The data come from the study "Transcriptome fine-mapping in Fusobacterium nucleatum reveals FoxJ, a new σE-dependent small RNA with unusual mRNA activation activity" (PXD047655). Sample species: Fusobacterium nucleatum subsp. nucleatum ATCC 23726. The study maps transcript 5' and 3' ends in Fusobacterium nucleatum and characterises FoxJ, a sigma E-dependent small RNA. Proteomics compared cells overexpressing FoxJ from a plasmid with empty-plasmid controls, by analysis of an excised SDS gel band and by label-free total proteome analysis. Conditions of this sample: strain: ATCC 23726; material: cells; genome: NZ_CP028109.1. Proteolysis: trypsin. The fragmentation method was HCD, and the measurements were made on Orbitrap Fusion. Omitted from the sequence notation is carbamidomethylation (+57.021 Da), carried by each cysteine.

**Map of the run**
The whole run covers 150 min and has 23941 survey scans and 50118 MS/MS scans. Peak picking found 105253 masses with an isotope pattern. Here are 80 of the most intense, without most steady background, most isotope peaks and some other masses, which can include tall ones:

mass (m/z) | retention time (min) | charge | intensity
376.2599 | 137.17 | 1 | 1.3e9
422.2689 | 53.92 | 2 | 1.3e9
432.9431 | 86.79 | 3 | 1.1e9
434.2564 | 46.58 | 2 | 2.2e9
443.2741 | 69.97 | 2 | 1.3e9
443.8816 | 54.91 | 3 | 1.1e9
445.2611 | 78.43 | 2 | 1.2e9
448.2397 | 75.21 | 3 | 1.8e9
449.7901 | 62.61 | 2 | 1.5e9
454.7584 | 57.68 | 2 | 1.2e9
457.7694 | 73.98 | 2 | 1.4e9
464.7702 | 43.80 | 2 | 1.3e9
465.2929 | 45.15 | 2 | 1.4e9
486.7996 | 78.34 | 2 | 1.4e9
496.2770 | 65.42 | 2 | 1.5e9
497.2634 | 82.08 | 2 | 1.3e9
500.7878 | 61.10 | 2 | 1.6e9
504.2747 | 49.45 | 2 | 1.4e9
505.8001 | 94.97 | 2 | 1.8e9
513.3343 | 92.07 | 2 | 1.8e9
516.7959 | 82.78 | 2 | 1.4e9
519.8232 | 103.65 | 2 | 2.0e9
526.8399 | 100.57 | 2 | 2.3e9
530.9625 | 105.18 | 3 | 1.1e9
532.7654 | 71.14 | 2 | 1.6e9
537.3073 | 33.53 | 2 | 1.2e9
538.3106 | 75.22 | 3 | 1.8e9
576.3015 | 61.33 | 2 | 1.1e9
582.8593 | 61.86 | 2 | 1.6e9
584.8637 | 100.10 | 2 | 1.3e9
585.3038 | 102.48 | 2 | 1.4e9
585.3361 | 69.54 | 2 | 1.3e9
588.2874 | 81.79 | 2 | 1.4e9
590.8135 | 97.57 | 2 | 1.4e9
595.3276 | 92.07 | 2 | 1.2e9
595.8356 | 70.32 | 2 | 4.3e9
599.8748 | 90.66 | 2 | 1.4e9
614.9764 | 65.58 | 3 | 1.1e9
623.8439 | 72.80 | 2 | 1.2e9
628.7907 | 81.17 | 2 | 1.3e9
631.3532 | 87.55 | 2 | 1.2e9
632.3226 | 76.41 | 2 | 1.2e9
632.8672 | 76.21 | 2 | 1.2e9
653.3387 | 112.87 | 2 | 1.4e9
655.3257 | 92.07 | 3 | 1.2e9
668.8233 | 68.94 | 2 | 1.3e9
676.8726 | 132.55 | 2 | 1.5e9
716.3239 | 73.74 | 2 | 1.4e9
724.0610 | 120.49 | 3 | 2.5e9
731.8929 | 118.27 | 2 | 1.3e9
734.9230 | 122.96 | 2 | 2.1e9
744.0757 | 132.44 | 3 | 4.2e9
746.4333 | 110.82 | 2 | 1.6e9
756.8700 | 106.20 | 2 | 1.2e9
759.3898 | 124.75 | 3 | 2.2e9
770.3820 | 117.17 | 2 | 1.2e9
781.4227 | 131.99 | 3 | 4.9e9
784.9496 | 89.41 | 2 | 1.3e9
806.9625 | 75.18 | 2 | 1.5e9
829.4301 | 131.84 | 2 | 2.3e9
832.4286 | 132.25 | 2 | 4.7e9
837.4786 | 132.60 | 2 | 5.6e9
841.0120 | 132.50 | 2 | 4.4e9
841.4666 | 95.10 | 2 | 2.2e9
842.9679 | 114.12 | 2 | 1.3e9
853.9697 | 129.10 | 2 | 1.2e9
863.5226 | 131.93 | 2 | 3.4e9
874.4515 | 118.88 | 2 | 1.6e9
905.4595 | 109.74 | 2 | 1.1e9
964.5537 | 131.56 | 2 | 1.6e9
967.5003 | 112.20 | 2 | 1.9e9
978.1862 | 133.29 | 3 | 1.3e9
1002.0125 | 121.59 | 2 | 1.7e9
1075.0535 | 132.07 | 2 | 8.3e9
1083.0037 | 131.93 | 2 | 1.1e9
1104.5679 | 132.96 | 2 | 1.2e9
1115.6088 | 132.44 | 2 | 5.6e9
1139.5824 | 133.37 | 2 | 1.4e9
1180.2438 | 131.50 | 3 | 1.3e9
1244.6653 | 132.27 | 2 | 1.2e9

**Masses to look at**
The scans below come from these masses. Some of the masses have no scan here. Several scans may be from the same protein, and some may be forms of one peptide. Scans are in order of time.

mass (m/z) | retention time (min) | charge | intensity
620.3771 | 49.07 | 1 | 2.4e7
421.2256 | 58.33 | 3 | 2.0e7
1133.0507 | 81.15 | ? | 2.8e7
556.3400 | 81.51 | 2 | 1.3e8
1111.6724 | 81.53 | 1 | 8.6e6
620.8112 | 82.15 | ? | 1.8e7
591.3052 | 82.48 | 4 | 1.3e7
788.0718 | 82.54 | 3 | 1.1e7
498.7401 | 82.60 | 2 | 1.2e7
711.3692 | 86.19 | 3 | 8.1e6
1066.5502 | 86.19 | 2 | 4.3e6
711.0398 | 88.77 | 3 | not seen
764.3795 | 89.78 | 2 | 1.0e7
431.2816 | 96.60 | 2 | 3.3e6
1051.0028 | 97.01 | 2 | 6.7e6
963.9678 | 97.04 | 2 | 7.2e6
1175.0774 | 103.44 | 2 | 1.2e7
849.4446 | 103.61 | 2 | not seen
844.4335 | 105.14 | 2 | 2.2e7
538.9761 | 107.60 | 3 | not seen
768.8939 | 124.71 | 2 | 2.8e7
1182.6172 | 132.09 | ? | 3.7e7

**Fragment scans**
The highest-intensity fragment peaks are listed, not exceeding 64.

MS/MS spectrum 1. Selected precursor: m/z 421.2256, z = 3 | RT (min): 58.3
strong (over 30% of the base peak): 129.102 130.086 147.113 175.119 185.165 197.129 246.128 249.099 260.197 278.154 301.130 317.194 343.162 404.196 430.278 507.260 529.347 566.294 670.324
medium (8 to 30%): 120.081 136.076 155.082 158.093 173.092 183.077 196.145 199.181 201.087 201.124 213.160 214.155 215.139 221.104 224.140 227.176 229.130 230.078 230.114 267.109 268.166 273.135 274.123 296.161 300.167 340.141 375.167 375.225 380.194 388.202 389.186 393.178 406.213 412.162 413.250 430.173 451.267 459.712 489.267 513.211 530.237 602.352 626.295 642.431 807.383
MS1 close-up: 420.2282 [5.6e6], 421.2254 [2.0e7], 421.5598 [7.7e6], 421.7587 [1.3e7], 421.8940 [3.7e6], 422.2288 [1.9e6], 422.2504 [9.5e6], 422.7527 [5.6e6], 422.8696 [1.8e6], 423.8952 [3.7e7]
Sequences that fit:
1. VILEHYTQMK (prob. 0.99)
From: Aldehyde dehydrogenase (NAD) family protein (aldA, D5RD92)
Fragment ions:
129.10,y1-H2O
130.09,y1-NH3
136.08,immonium Y
147.11,y1
185.17,a2
213.16,b2
278.15,y2
375.17,internal-YTQ-H2O
380.19,internal-LEH
388.20,y3-H2O
389.19,y3-NH3
393.18,internal-YTQ
404.20,y6++
406.21,y3
412.16,internal-EHY-H2O
430.17,internal-EHY
459.71,y7-H2O++
507.26,y4
530.24,internal-HYTQ
670.32,y5
807.38,y6
Likely interfering peptide: EAIVLAAR, charge 2, m/z 421.76; its peaks: y1 175.12, b2 201.09, y3 317.19, y4 430.28, y5 529.35, y6 642.43

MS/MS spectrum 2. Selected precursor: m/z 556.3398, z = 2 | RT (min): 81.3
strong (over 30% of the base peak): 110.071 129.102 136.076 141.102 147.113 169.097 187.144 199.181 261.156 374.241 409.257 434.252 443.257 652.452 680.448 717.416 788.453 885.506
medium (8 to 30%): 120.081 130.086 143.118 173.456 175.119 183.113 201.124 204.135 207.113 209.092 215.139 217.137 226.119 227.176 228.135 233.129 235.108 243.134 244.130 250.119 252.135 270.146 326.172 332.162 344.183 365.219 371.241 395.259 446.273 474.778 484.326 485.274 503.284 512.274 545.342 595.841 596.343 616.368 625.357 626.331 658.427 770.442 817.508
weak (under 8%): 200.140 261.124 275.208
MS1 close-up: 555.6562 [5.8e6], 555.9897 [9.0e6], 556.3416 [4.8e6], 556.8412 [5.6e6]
Sequences that fit:
1. LIPATLELGGK (prob. 0.99)
From: Aldehyde dehydrogenase (NAD) family protein (aldA, D5RD92)
Fragment ions:
129.10,y1-H2O
130.09,y1-NH3
141.10,internal-PA-CO
147.11,y1
169.10,internal-PA
187.14,internal-TL-CO
199.18,a2
204.14,y2
215.14,internal-TL
227.18,b2
228.14,internal-LGG
243.13,internal-LE
244.13,y3-NH3
252.14,internal-PAT-H2O
261.16,y3
270.15,internal-PAT
326.17,internal-TLE-H2O
344.18,internal-TLE
374.24,y4
434.25,y9-H2O++
443.26,y9++
485.27,y5-H2O
503.28,y5
512.27,internal-PATLE
616.37,y6
625.36,internal-PATLEL
717.42,y7
770.44,y8-H2O
788.45,y8
885.51,y9

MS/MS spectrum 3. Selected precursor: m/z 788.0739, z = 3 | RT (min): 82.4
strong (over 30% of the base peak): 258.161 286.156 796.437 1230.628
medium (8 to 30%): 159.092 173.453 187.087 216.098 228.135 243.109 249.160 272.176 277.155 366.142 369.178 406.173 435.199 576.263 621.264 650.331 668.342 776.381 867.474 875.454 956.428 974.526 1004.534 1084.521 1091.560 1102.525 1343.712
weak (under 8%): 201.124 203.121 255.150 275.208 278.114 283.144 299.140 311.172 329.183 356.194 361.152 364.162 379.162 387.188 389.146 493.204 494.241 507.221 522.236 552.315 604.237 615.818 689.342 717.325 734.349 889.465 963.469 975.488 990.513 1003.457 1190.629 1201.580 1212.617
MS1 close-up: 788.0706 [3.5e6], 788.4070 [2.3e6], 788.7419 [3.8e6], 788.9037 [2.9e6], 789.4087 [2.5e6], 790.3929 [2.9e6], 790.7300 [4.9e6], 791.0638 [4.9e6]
Sequences that fit:
1. VWINTYNQIPEHAPFGGYKK (prob. 0.90)
From: Aldehyde dehydrogenase (NAD) family protein (aldA, D5RD92)
Fragment ions:
159.09,immonium W
216.10,internal-NT
228.14,internal-IN
243.11,internal-NQ
258.16,a2
275.21,y2
278.11,internal-YN
286.16,b2
311.17,internal-INT-H2O
329.18,internal-INT
356.19,internal-NQI
361.15,internal-NTY-H2O
364.16,internal-PEH
379.16,internal-NTY
406.17,internal-YNQ
435.20,internal-PEHA
493.20,internal-NTYN
507.22,internal-TYNQ
522.24,internal-PFGGY
552.32,y5
615.82,y11++
650.33,internal-PFGGYK
796.44,y7
867.47,y8
1004.53,y9
1212.62,b10-NH3
1230.63,y11
1343.71,y12

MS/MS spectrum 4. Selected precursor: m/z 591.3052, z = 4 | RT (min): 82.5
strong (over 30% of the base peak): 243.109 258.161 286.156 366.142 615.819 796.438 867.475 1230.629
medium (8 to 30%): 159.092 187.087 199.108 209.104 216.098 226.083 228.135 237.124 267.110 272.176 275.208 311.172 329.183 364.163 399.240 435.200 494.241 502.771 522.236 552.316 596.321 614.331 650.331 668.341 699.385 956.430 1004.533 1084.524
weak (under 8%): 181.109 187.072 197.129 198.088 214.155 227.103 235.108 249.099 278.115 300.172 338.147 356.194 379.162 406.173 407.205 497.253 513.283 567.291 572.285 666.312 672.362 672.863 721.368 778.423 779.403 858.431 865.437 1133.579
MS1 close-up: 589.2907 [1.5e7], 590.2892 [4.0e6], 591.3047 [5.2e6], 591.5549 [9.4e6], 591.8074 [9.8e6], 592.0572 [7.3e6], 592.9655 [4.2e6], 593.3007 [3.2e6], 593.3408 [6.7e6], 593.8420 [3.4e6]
The same neutral mass as scan 3, in a different charge state and at about the same time. Recurring here: that scan's b2, y2, y5, y7, y8, y9, y11 and y11++.
Sequences that fit:
1. VWINTYNQIPEHAPFGGYKK (prob. 0.99)
From: Aldehyde dehydrogenase (NAD) family protein (aldA, D5RD92)
Fragment ions:
159.09,immonium W
181.11,internal-HA-CO
198.09,internal-NT-H2O
199.11,internal-PE-CO
209.10,internal-HA
216.10,internal-NT
227.10,internal-PE
228.14,internal-IN
243.11,internal-NQ
249.10,internal-EH-H2O
258.16,a2
267.11,internal-EH
272.18,internal-WI-CO
275.21,y2
278.12,internal-YN
286.16,b2
300.17,internal-WI
311.17,internal-INT-H2O
329.18,internal-INT
338.15,internal-EHA
356.19,internal-NQI
364.16,internal-PEH
379.16,internal-NTY
399.24,b3
406.17,internal-YNQ
435.20,internal-PEHA
502.77,y9++
513.28,b4
522.24,internal-PFGGY
552.32,y5
567.29,y10++
596.32,b5-H2O
614.33,b5
615.82,y11++
650.33,internal-PFGGYK
672.36,y12++
672.86,y12++ isotope
699.39,y6
796.44,y7
867.48,y8
1004.53,y9
1133.58,y10
1230.63,y11

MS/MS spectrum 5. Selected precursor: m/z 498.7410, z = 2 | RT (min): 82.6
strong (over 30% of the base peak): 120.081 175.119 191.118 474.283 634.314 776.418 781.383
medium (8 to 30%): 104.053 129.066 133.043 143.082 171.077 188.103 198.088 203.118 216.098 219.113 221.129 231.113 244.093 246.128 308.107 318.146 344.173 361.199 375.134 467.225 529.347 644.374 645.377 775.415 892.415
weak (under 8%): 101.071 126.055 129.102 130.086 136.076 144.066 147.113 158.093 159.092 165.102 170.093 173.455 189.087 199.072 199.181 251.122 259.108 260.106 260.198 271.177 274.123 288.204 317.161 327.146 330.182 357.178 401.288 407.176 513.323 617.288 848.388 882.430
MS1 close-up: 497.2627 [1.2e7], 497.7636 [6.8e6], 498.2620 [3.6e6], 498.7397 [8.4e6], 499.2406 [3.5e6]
Sequences that fit:
1. NTFCIWR (prob. 0.99)
From: Uncharacterized protein (HMPREF0397_0296, D5RAR1)
Fragment ions:
120.08,immonium F
133.04,immonium C(cam)
158.09,y1-NH3
159.09,immonium W
175.12,y1
188.10,a2
198.09,b2-H2O
199.07,b2-NH3
216.10,b2
246.13,internal-CI-CO
274.12,internal-CI
308.11,internal-FC
344.17,y2-NH3
361.20,y2
474.28,y3
617.29,y4-NH3
634.31,y4
781.38,y5
882.43,y6

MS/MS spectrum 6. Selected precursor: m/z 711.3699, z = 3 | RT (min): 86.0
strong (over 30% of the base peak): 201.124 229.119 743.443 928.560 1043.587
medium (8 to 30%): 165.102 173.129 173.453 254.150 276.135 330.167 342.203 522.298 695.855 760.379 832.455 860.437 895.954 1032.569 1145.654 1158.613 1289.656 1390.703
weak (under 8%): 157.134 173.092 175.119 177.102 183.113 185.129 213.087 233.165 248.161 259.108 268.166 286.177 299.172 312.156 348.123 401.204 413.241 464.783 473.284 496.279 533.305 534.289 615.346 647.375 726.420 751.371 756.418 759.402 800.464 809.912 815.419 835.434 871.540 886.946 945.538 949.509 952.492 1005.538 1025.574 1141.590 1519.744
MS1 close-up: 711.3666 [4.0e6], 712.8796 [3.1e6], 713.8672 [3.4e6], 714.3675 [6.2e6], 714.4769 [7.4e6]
Sequences that fit:
1. DLLATVETMDN[Deamidated]GKPIRETK (prob. 0.99)
From: Aldehyde dehydrogenase (NAD) family protein (aldA, D5RD92)
Fragment ions:
157.13,internal-LA-CO
173.09,internal-AT
185.13,internal-LA
201.12,a2
229.12,b2
248.16,y2
268.17,internal-LAT-H2O
286.18,internal-LAT
312.16,internal-TVE-H2O
330.17,internal-TVE
342.20,b3
348.12,internal-TMD
401.20,internal-ATVE
413.24,b4
464.78,y8++
496.28,b5-H2O
522.30,y9++
533.31,y4
695.86,y12++
726.42,y6-NH3
743.44,y6
751.37,y13-H2O++
760.38,y13++
809.91,y14++
860.44,y15++
871.54,y7
886.95,y16-H2O++
895.95,y16++
928.56,y8
952.49,y17++
1025.57,y9-H2O
1043.59,y9
1141.59,y10-NH3
1158.61,y10
1289.66,y11
1390.70,y12
1519.74,y13

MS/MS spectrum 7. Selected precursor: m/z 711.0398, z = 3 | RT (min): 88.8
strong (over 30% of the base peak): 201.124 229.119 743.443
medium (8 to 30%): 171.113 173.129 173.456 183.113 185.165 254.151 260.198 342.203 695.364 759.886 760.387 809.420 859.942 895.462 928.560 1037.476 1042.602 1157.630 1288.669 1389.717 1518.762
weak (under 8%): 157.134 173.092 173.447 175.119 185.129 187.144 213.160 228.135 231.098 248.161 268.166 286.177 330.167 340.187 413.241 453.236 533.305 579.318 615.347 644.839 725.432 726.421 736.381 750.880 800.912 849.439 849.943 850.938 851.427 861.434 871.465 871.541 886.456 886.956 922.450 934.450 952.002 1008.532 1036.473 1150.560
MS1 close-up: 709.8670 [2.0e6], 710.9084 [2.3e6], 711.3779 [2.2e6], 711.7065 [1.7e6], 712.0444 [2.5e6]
Compared with scan 6, this peptide measures about 0.99 Da lighter. Shared peaks include scan 6's b2, b3, b4, y2, y4, y6, y7 and y8. Shifted by that mass, divided by the ion's charge: scan 6's y9 to 1042.60, y10 to 1157.63, y11 to 1288.67, y12 to 1389.72, y12++ to 695.36.
Sequences that fit:
1. DLLATVETMDNGKPIRETK (prob. 0.99)
From: Aldehyde dehydrogenase (NAD) family protein (aldA, D5RD92)
Fragment ions:
157.13,internal-LA-CO
173.09,internal-AT
185.13,internal-LA
201.12,a2
229.12,b2
231.10,internal-ET
248.16,y2
268.17,internal-LAT-H2O
286.18,internal-LAT
330.17,internal-TVE
342.20,b3
413.24,b4
533.31,y4
579.32,y10++
644.84,y11++
695.36,y12++
725.43,y6-H2O
726.42,y6-NH3
743.44,y6
750.88,y13-H2O++
759.89,y13++
760.39,y13++ isotope
800.91,y14-NH3++
809.42,y14++
850.94,y15-H2O++
851.43,y15-NH3++
859.94,y15++
871.54,y7
886.46,y16-H2O++
886.96,y16-NH3++
895.46,y16++
928.56,y8
952.00,y17++
1042.60,y9
1157.63,y10
1288.67,y11
1389.72,y12
1518.76,y13

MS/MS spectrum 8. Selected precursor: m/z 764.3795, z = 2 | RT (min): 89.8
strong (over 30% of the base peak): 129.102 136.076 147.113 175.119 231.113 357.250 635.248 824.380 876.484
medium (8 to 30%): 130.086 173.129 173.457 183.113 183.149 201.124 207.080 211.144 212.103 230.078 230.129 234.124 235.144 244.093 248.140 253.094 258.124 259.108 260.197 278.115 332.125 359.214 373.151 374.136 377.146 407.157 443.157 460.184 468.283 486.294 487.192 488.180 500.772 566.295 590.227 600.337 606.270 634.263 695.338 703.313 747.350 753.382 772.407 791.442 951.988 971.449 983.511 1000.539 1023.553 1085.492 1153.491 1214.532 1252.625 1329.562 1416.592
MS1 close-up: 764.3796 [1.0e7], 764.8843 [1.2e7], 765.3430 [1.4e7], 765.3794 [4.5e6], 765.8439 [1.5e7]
Sequences that fit:
1. QFDNFIYNEPIK (prob. 0.99)
From: Uncharacterized protein (HMPREF0397_0296, D5RAR1)
Fragment ions:
129.10,y1-H2O
130.09,y1-NH3
136.08,immonium Y
147.11,y1
183.15,internal-PI-CO
211.14,internal-PI
230.08,internal-DN
244.09,internal-NE
248.14,a2
258.12,b2-H2O
259.11,b2-NH3
260.20,y2
278.12,internal-YN
357.25,y3
373.15,b3-H2O
374.14,b3-NH3
377.15,internal-FDN
407.16,internal-YNE
468.28,y4-H2O
486.29,y4
487.19,b4-H2O
488.18,b4-NH3
600.34,y5
634.26,b5-H2O
635.25,b5-NH3
747.35,b6-H2O
876.48,y7
1023.55,y8
1153.49,b9-H2O
1252.63,y10
Likely interfering peptide: LSDENFEEYLDR, charge 2, m/z 765.34; its peaks: y1 175.12, b2 201.12, y4 566.30, y5 695.34, y6 824.38, y7 971.45, y8 1085.49, y9 1214.53, y10 1329.56, y11 1416.59

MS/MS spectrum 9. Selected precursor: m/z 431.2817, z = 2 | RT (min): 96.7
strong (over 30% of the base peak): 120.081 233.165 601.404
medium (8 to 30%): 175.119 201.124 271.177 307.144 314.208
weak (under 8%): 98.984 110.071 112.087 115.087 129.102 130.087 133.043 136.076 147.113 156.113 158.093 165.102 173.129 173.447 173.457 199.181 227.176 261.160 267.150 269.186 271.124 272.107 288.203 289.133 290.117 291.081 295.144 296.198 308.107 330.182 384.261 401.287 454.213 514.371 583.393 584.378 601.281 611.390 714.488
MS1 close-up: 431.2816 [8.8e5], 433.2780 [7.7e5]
Sequences that fit:
1. FLSLILR (prob. 0.95)
2. FISLILR (prob. 0.05)
From: Aldehyde dehydrogenase (NAD) family protein (aldA, D5RD92)
Fragment ions for the first candidate:
112.09,immonium R-NH3
120.08,immonium F
158.09,y1-NH3
173.13,internal-LS-CO
175.12,y1
199.18,internal-LI-CO
201.12,internal-LS
227.18,internal-LI
233.17,a2
261.16,b2
271.18,y2-NH3
288.20,y2
296.20,internal-LSL-H2O
314.21,internal-LSL
330.18,b3-H2O
384.26,y3-NH3
401.29,y3
514.37,y4
583.39,y5-H2O
584.38,y5-NH3
601.40,y5
714.49,y6

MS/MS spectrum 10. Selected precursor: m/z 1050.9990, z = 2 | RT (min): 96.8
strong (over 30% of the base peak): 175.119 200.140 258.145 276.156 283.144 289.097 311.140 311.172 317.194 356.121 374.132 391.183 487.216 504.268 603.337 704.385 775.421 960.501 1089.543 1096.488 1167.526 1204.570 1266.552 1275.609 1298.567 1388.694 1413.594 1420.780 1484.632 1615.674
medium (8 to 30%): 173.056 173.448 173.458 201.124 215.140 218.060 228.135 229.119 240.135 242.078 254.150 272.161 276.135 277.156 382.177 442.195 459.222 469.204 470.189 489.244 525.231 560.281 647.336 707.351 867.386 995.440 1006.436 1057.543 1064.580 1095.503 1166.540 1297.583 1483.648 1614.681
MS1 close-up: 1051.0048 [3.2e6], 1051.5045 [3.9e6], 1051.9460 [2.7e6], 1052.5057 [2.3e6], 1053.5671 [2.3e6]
Sequences that fit:
1. YFAGCILADEGQATVLDEK via the M+1 peak (prob. 0.99)
From: Aldehyde dehydrogenase (NAD) family protein (aldA, D5RD92)
Fragment ions:
254.15,internal-ATV-H2O
258.15,y2-H2O
272.16,internal-ATV
276.14,internal-FAG
276.16,y2
283.14,a2
289.10,internal-AGC
311.14,b2
382.18,b3
391.18,y3
504.27,y4
603.34,y5
704.39,y6
775.42,y7
960.50,y9
1089.54,y10
1204.57,y11
1275.61,y12
1388.69,y13

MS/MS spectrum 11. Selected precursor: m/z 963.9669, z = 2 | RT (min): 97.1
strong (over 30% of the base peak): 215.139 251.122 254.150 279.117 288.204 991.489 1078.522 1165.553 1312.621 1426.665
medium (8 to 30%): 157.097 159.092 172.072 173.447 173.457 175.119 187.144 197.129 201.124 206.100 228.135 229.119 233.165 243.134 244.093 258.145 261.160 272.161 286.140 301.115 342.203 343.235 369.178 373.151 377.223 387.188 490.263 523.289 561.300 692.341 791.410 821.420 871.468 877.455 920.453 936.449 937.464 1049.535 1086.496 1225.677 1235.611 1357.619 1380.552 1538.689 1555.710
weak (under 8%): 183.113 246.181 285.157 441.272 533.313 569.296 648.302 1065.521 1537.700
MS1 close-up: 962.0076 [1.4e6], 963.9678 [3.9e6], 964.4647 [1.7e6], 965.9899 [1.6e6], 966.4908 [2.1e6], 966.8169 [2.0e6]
Sequences that fit:
1. MFINGEWIDSSNGVMVK (prob. 0.90)
From: Aldehyde dehydrogenase (NAD) family protein (aldA, D5RD92)
Fragment ions:
159.09,immonium W
246.18,y2
251.12,a2
279.12,b2
377.22,y3
533.31,y5
821.42,y8
936.45,y9
1049.54,y10
1235.61,y11
Likely interfering peptide: ITGVENFSSAEVMASDLR, charge 2, m/z 963.47; its peaks: y1 175.12, b2 215.14, b3 272.16, y2 288.20, y4 490.26, y5 561.30, y6 692.34, y7 791.41, y8 920.45, y9 991.49, y10 1078.52, y11 1165.55, y12 1312.62, y13 1426.67, y14 1555.71

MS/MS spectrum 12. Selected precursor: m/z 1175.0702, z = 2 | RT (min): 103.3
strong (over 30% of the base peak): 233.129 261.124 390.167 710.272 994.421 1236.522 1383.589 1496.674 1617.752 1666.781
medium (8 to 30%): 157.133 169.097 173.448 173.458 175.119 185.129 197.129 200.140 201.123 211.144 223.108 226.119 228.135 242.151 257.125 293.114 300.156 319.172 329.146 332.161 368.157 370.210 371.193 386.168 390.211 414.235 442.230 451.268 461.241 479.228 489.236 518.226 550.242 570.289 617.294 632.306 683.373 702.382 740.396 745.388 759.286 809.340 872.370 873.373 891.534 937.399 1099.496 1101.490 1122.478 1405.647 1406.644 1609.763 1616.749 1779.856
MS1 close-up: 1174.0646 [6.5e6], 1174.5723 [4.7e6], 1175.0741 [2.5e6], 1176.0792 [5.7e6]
Sequences that fit:
1. ALEGAQLGILFNQGQVCCAGSR (prob. 0.90)
From: Aldehyde dehydrogenase (NAD) family protein (aldA, D5RD92)
Fragment ions:
157.13,a2
175.12,y1
185.13,b2
200.14,internal-QV-CO
228.14,internal-QV
242.15,internal-QL
257.13,internal-GAQ
300.16,internal-LEG
319.17,y3
370.21,internal-GAQL
371.19,b4
386.17,internal-EGAQ
390.21,y4
414.24,a5
442.23,b5
550.24,y5
570.29,b6
683.37,b7
710.27,y6
740.40,b8
809.34,y7
937.40,y8
994.42,y9
1122.48,y10
1236.52,y11
1383.59,y12
1496.67,y13
1609.76,y14
1666.78,y15
1779.86,y16

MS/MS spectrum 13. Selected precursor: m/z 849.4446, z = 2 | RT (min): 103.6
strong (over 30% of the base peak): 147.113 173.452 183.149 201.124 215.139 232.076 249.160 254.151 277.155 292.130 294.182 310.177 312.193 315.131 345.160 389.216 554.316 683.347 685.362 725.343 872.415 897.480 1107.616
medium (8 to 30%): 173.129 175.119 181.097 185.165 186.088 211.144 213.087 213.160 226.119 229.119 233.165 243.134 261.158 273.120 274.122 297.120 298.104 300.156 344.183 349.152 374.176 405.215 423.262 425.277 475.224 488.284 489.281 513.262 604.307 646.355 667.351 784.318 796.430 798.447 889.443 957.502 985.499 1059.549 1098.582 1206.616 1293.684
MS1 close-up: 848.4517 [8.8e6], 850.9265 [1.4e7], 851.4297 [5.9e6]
Sequences that fit:
1. IYQGEPITLEMIYK (prob. 0.99)
From: Uncharacterized protein (HMPREF0397_0296, D5RAR1)
Fragment ions:
147.11,y1
249.16,a2
277.16,b2
294.18,internal-PIT-H2O
297.12,internal-QGE-H2O
310.18,y2
312.19,internal-PIT
315.13,internal-QGE
344.18,internal-TLE
349.15,internal-YQG
374.18,internal-LEM
405.22,b3
423.26,y3
425.28,internal-PITL
475.22,internal-TLEM
554.32,y9++
683.35,y5
685.36,internal-PITLEM
796.43,y6
897.48,y7
1107.62,y9
1293.68,y11

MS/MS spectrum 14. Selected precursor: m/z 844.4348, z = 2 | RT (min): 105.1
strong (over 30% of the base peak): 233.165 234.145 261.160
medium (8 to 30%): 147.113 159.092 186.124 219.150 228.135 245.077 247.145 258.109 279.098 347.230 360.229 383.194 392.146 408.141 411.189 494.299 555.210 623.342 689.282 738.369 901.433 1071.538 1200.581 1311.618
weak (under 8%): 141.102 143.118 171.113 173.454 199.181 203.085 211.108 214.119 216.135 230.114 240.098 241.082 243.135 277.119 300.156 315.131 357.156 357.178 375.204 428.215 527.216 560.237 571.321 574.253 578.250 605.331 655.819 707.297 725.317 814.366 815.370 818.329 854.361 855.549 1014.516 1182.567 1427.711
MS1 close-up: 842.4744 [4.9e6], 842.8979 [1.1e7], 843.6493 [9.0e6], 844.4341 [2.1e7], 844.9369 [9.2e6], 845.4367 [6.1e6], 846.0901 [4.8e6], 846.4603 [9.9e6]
Sequences that fit:
1. IFVQEGIYDEFISK (prob. 0.99)
From: Aldehyde dehydrogenase (NAD) family protein (aldA, D5RD92)
Fragment ions:
143.12,internal-GI-CO
147.11,y1
171.11,internal-GI
216.14,y2-H2O
219.15,internal-FV-CO
228.14,internal-VQ
230.11,internal-QE-CO
233.17,a2
234.15,y2
240.10,internal-QE-H2O
245.08,internal-DE
247.15,internal-FV
258.11,internal-QE
261.16,b2
277.12,internal-EF
279.10,internal-YD
300.16,internal-EGI
315.13,internal-QEG
347.23,y3
357.18,internal-VQE
360.23,b3
375.20,internal-FVQ
392.15,internal-DEF
408.14,internal-YDE
428.22,internal-QEGI
494.30,y4
555.21,internal-YDEF
605.33,y5-H2O
623.34,y5
655.82,y11-H2O++
738.37,y6
901.43,y7
1014.52,y8
1071.54,y9
1182.57,y10-H2O
1200.58,y10
1311.62,y11-NH3
1427.71,y12

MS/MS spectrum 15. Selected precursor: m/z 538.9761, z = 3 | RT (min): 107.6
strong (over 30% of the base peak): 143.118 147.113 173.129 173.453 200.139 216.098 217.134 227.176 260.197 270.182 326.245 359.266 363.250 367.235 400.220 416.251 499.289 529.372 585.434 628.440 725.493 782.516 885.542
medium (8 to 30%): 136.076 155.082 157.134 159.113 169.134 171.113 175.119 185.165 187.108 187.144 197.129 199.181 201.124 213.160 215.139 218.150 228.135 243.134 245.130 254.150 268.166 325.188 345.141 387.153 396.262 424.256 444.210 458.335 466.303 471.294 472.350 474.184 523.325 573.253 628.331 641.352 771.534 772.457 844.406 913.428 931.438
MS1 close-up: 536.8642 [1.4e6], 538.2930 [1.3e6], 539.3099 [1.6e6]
Sequences that fit:
1. VSQEEIFGPVAVVIK (prob. 0.99)
From: Aldehyde dehydrogenase (NAD) family protein (aldA, D5RD92)
Fragment ions:
147.11,y1
159.11,a2
187.11,b2
254.15,internal-GPV
260.20,y2
268.17,internal-PVA
270.18,internal-VAV
325.19,internal-GPVA
345.14,internal-SQE
359.27,y3
363.25,y7++
367.24,internal-PVAV
387.15,internal-QEE
444.21,b4
458.34,y4
466.30,internal-PVAVV
474.18,internal-SQEE
529.37,y5
573.25,b5
628.44,y6
725.49,y7
782.52,y8

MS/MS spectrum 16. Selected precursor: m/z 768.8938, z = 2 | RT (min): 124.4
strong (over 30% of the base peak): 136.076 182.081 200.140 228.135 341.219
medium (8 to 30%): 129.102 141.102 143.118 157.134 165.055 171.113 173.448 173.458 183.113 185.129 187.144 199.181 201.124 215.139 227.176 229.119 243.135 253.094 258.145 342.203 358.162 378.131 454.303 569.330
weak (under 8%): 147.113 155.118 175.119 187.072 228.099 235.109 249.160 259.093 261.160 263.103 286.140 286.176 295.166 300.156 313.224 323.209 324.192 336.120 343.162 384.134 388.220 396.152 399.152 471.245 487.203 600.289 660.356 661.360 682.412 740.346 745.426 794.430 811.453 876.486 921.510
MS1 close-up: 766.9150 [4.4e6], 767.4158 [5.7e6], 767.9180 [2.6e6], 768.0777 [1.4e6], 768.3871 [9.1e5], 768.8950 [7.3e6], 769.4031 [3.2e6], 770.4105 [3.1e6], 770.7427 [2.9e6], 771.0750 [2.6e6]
Sequences that fit:
1. NILIDLEEGTSGLY (prob. 0.99)
From: Aldehyde dehydrogenase (NAD) family protein (aldA, D5RD92)
Fragment ions:
136.08,immonium Y
143.12,internal-GL-CO
171.11,internal-GL
182.08,y1
187.07,internal-EG
199.18,internal-IL-CO
200.14,a2
201.12,internal-ID-CO
215.14,internal-LE-CO
227.18,internal-IL
228.14,b2
229.12,internal-ID
243.14,internal-LE
258.15,internal-SGL
259.09,internal-EE
295.17,y2
313.22,a3
323.21,b3-H2O
324.19,b3-NH3
341.22,b3
342.20,internal-LID
358.16,internal-DLE
454.30,b4
471.25,internal-IDLE
487.20,internal-DLEE
569.33,b5
682.41,b6
794.43,b7-NH3
811.45,b7

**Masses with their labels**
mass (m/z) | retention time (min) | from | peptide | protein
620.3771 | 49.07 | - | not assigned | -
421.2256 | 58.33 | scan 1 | VILEHYTQMK | aldA
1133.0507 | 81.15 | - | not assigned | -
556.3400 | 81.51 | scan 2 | LIPATLELGGK | aldA
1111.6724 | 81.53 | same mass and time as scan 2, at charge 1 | LIPATLELGGK | aldA
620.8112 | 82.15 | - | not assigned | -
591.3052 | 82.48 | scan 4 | VWINTYNQIPEHAPFGGYKK | aldA
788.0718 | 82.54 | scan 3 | VWINTYNQIPEHAPFGGYKK | aldA
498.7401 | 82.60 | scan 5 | NTFCIWR | Uncharacterized protein (D5RAR1)
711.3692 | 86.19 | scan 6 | DLLATVETMDN[Deamidated]GKPIRETK | aldA
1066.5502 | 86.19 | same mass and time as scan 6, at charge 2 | DLLATVETMDN[Deamidated]GKPIRETK | aldA
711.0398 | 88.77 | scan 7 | DLLATVETMDNGKPIRETK | aldA
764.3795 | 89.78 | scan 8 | QFDNFIYNEPIK | Uncharacterized protein (D5RAR1)
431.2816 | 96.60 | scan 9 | FLSLILR | aldA
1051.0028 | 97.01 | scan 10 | YFAGCILADEGQATVLDEK via the M+1 peak | aldA
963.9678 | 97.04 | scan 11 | MFINGEWIDSSNGVMVK | aldA
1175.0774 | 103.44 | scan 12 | ALEGAQLGILFNQGQVCCAGSR | aldA
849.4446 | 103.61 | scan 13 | IYQGEPITLEMIYK | Uncharacterized protein (D5RAR1)
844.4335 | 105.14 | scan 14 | IFVQEGIYDEFISK | aldA
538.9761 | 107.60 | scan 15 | VSQEEIFGPVAVVIK | aldA
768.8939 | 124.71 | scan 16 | NILIDLEEGTSGLY | aldA
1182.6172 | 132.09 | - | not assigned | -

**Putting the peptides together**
- Scans 1, 2, 3, 4, 6, 7, 9, 10, 11, 12, 14, 15 and 16: 11 peptides of Aldehyde dehydrogenase (NAD) family protein (aldA, D5RD92). These scans cover residues 11-27, 86-104, 117-142, 246-256, 270-305, 383-397, 439-458 and 468-491 of its 491 residues.
- Scans 5, 8 and 13: 3 peptides of Uncharacterized protein (HMPREF0397_0296, D5RAR1). These scans cover residues 100-111, 115-121 and 173-186 of its 212 residues.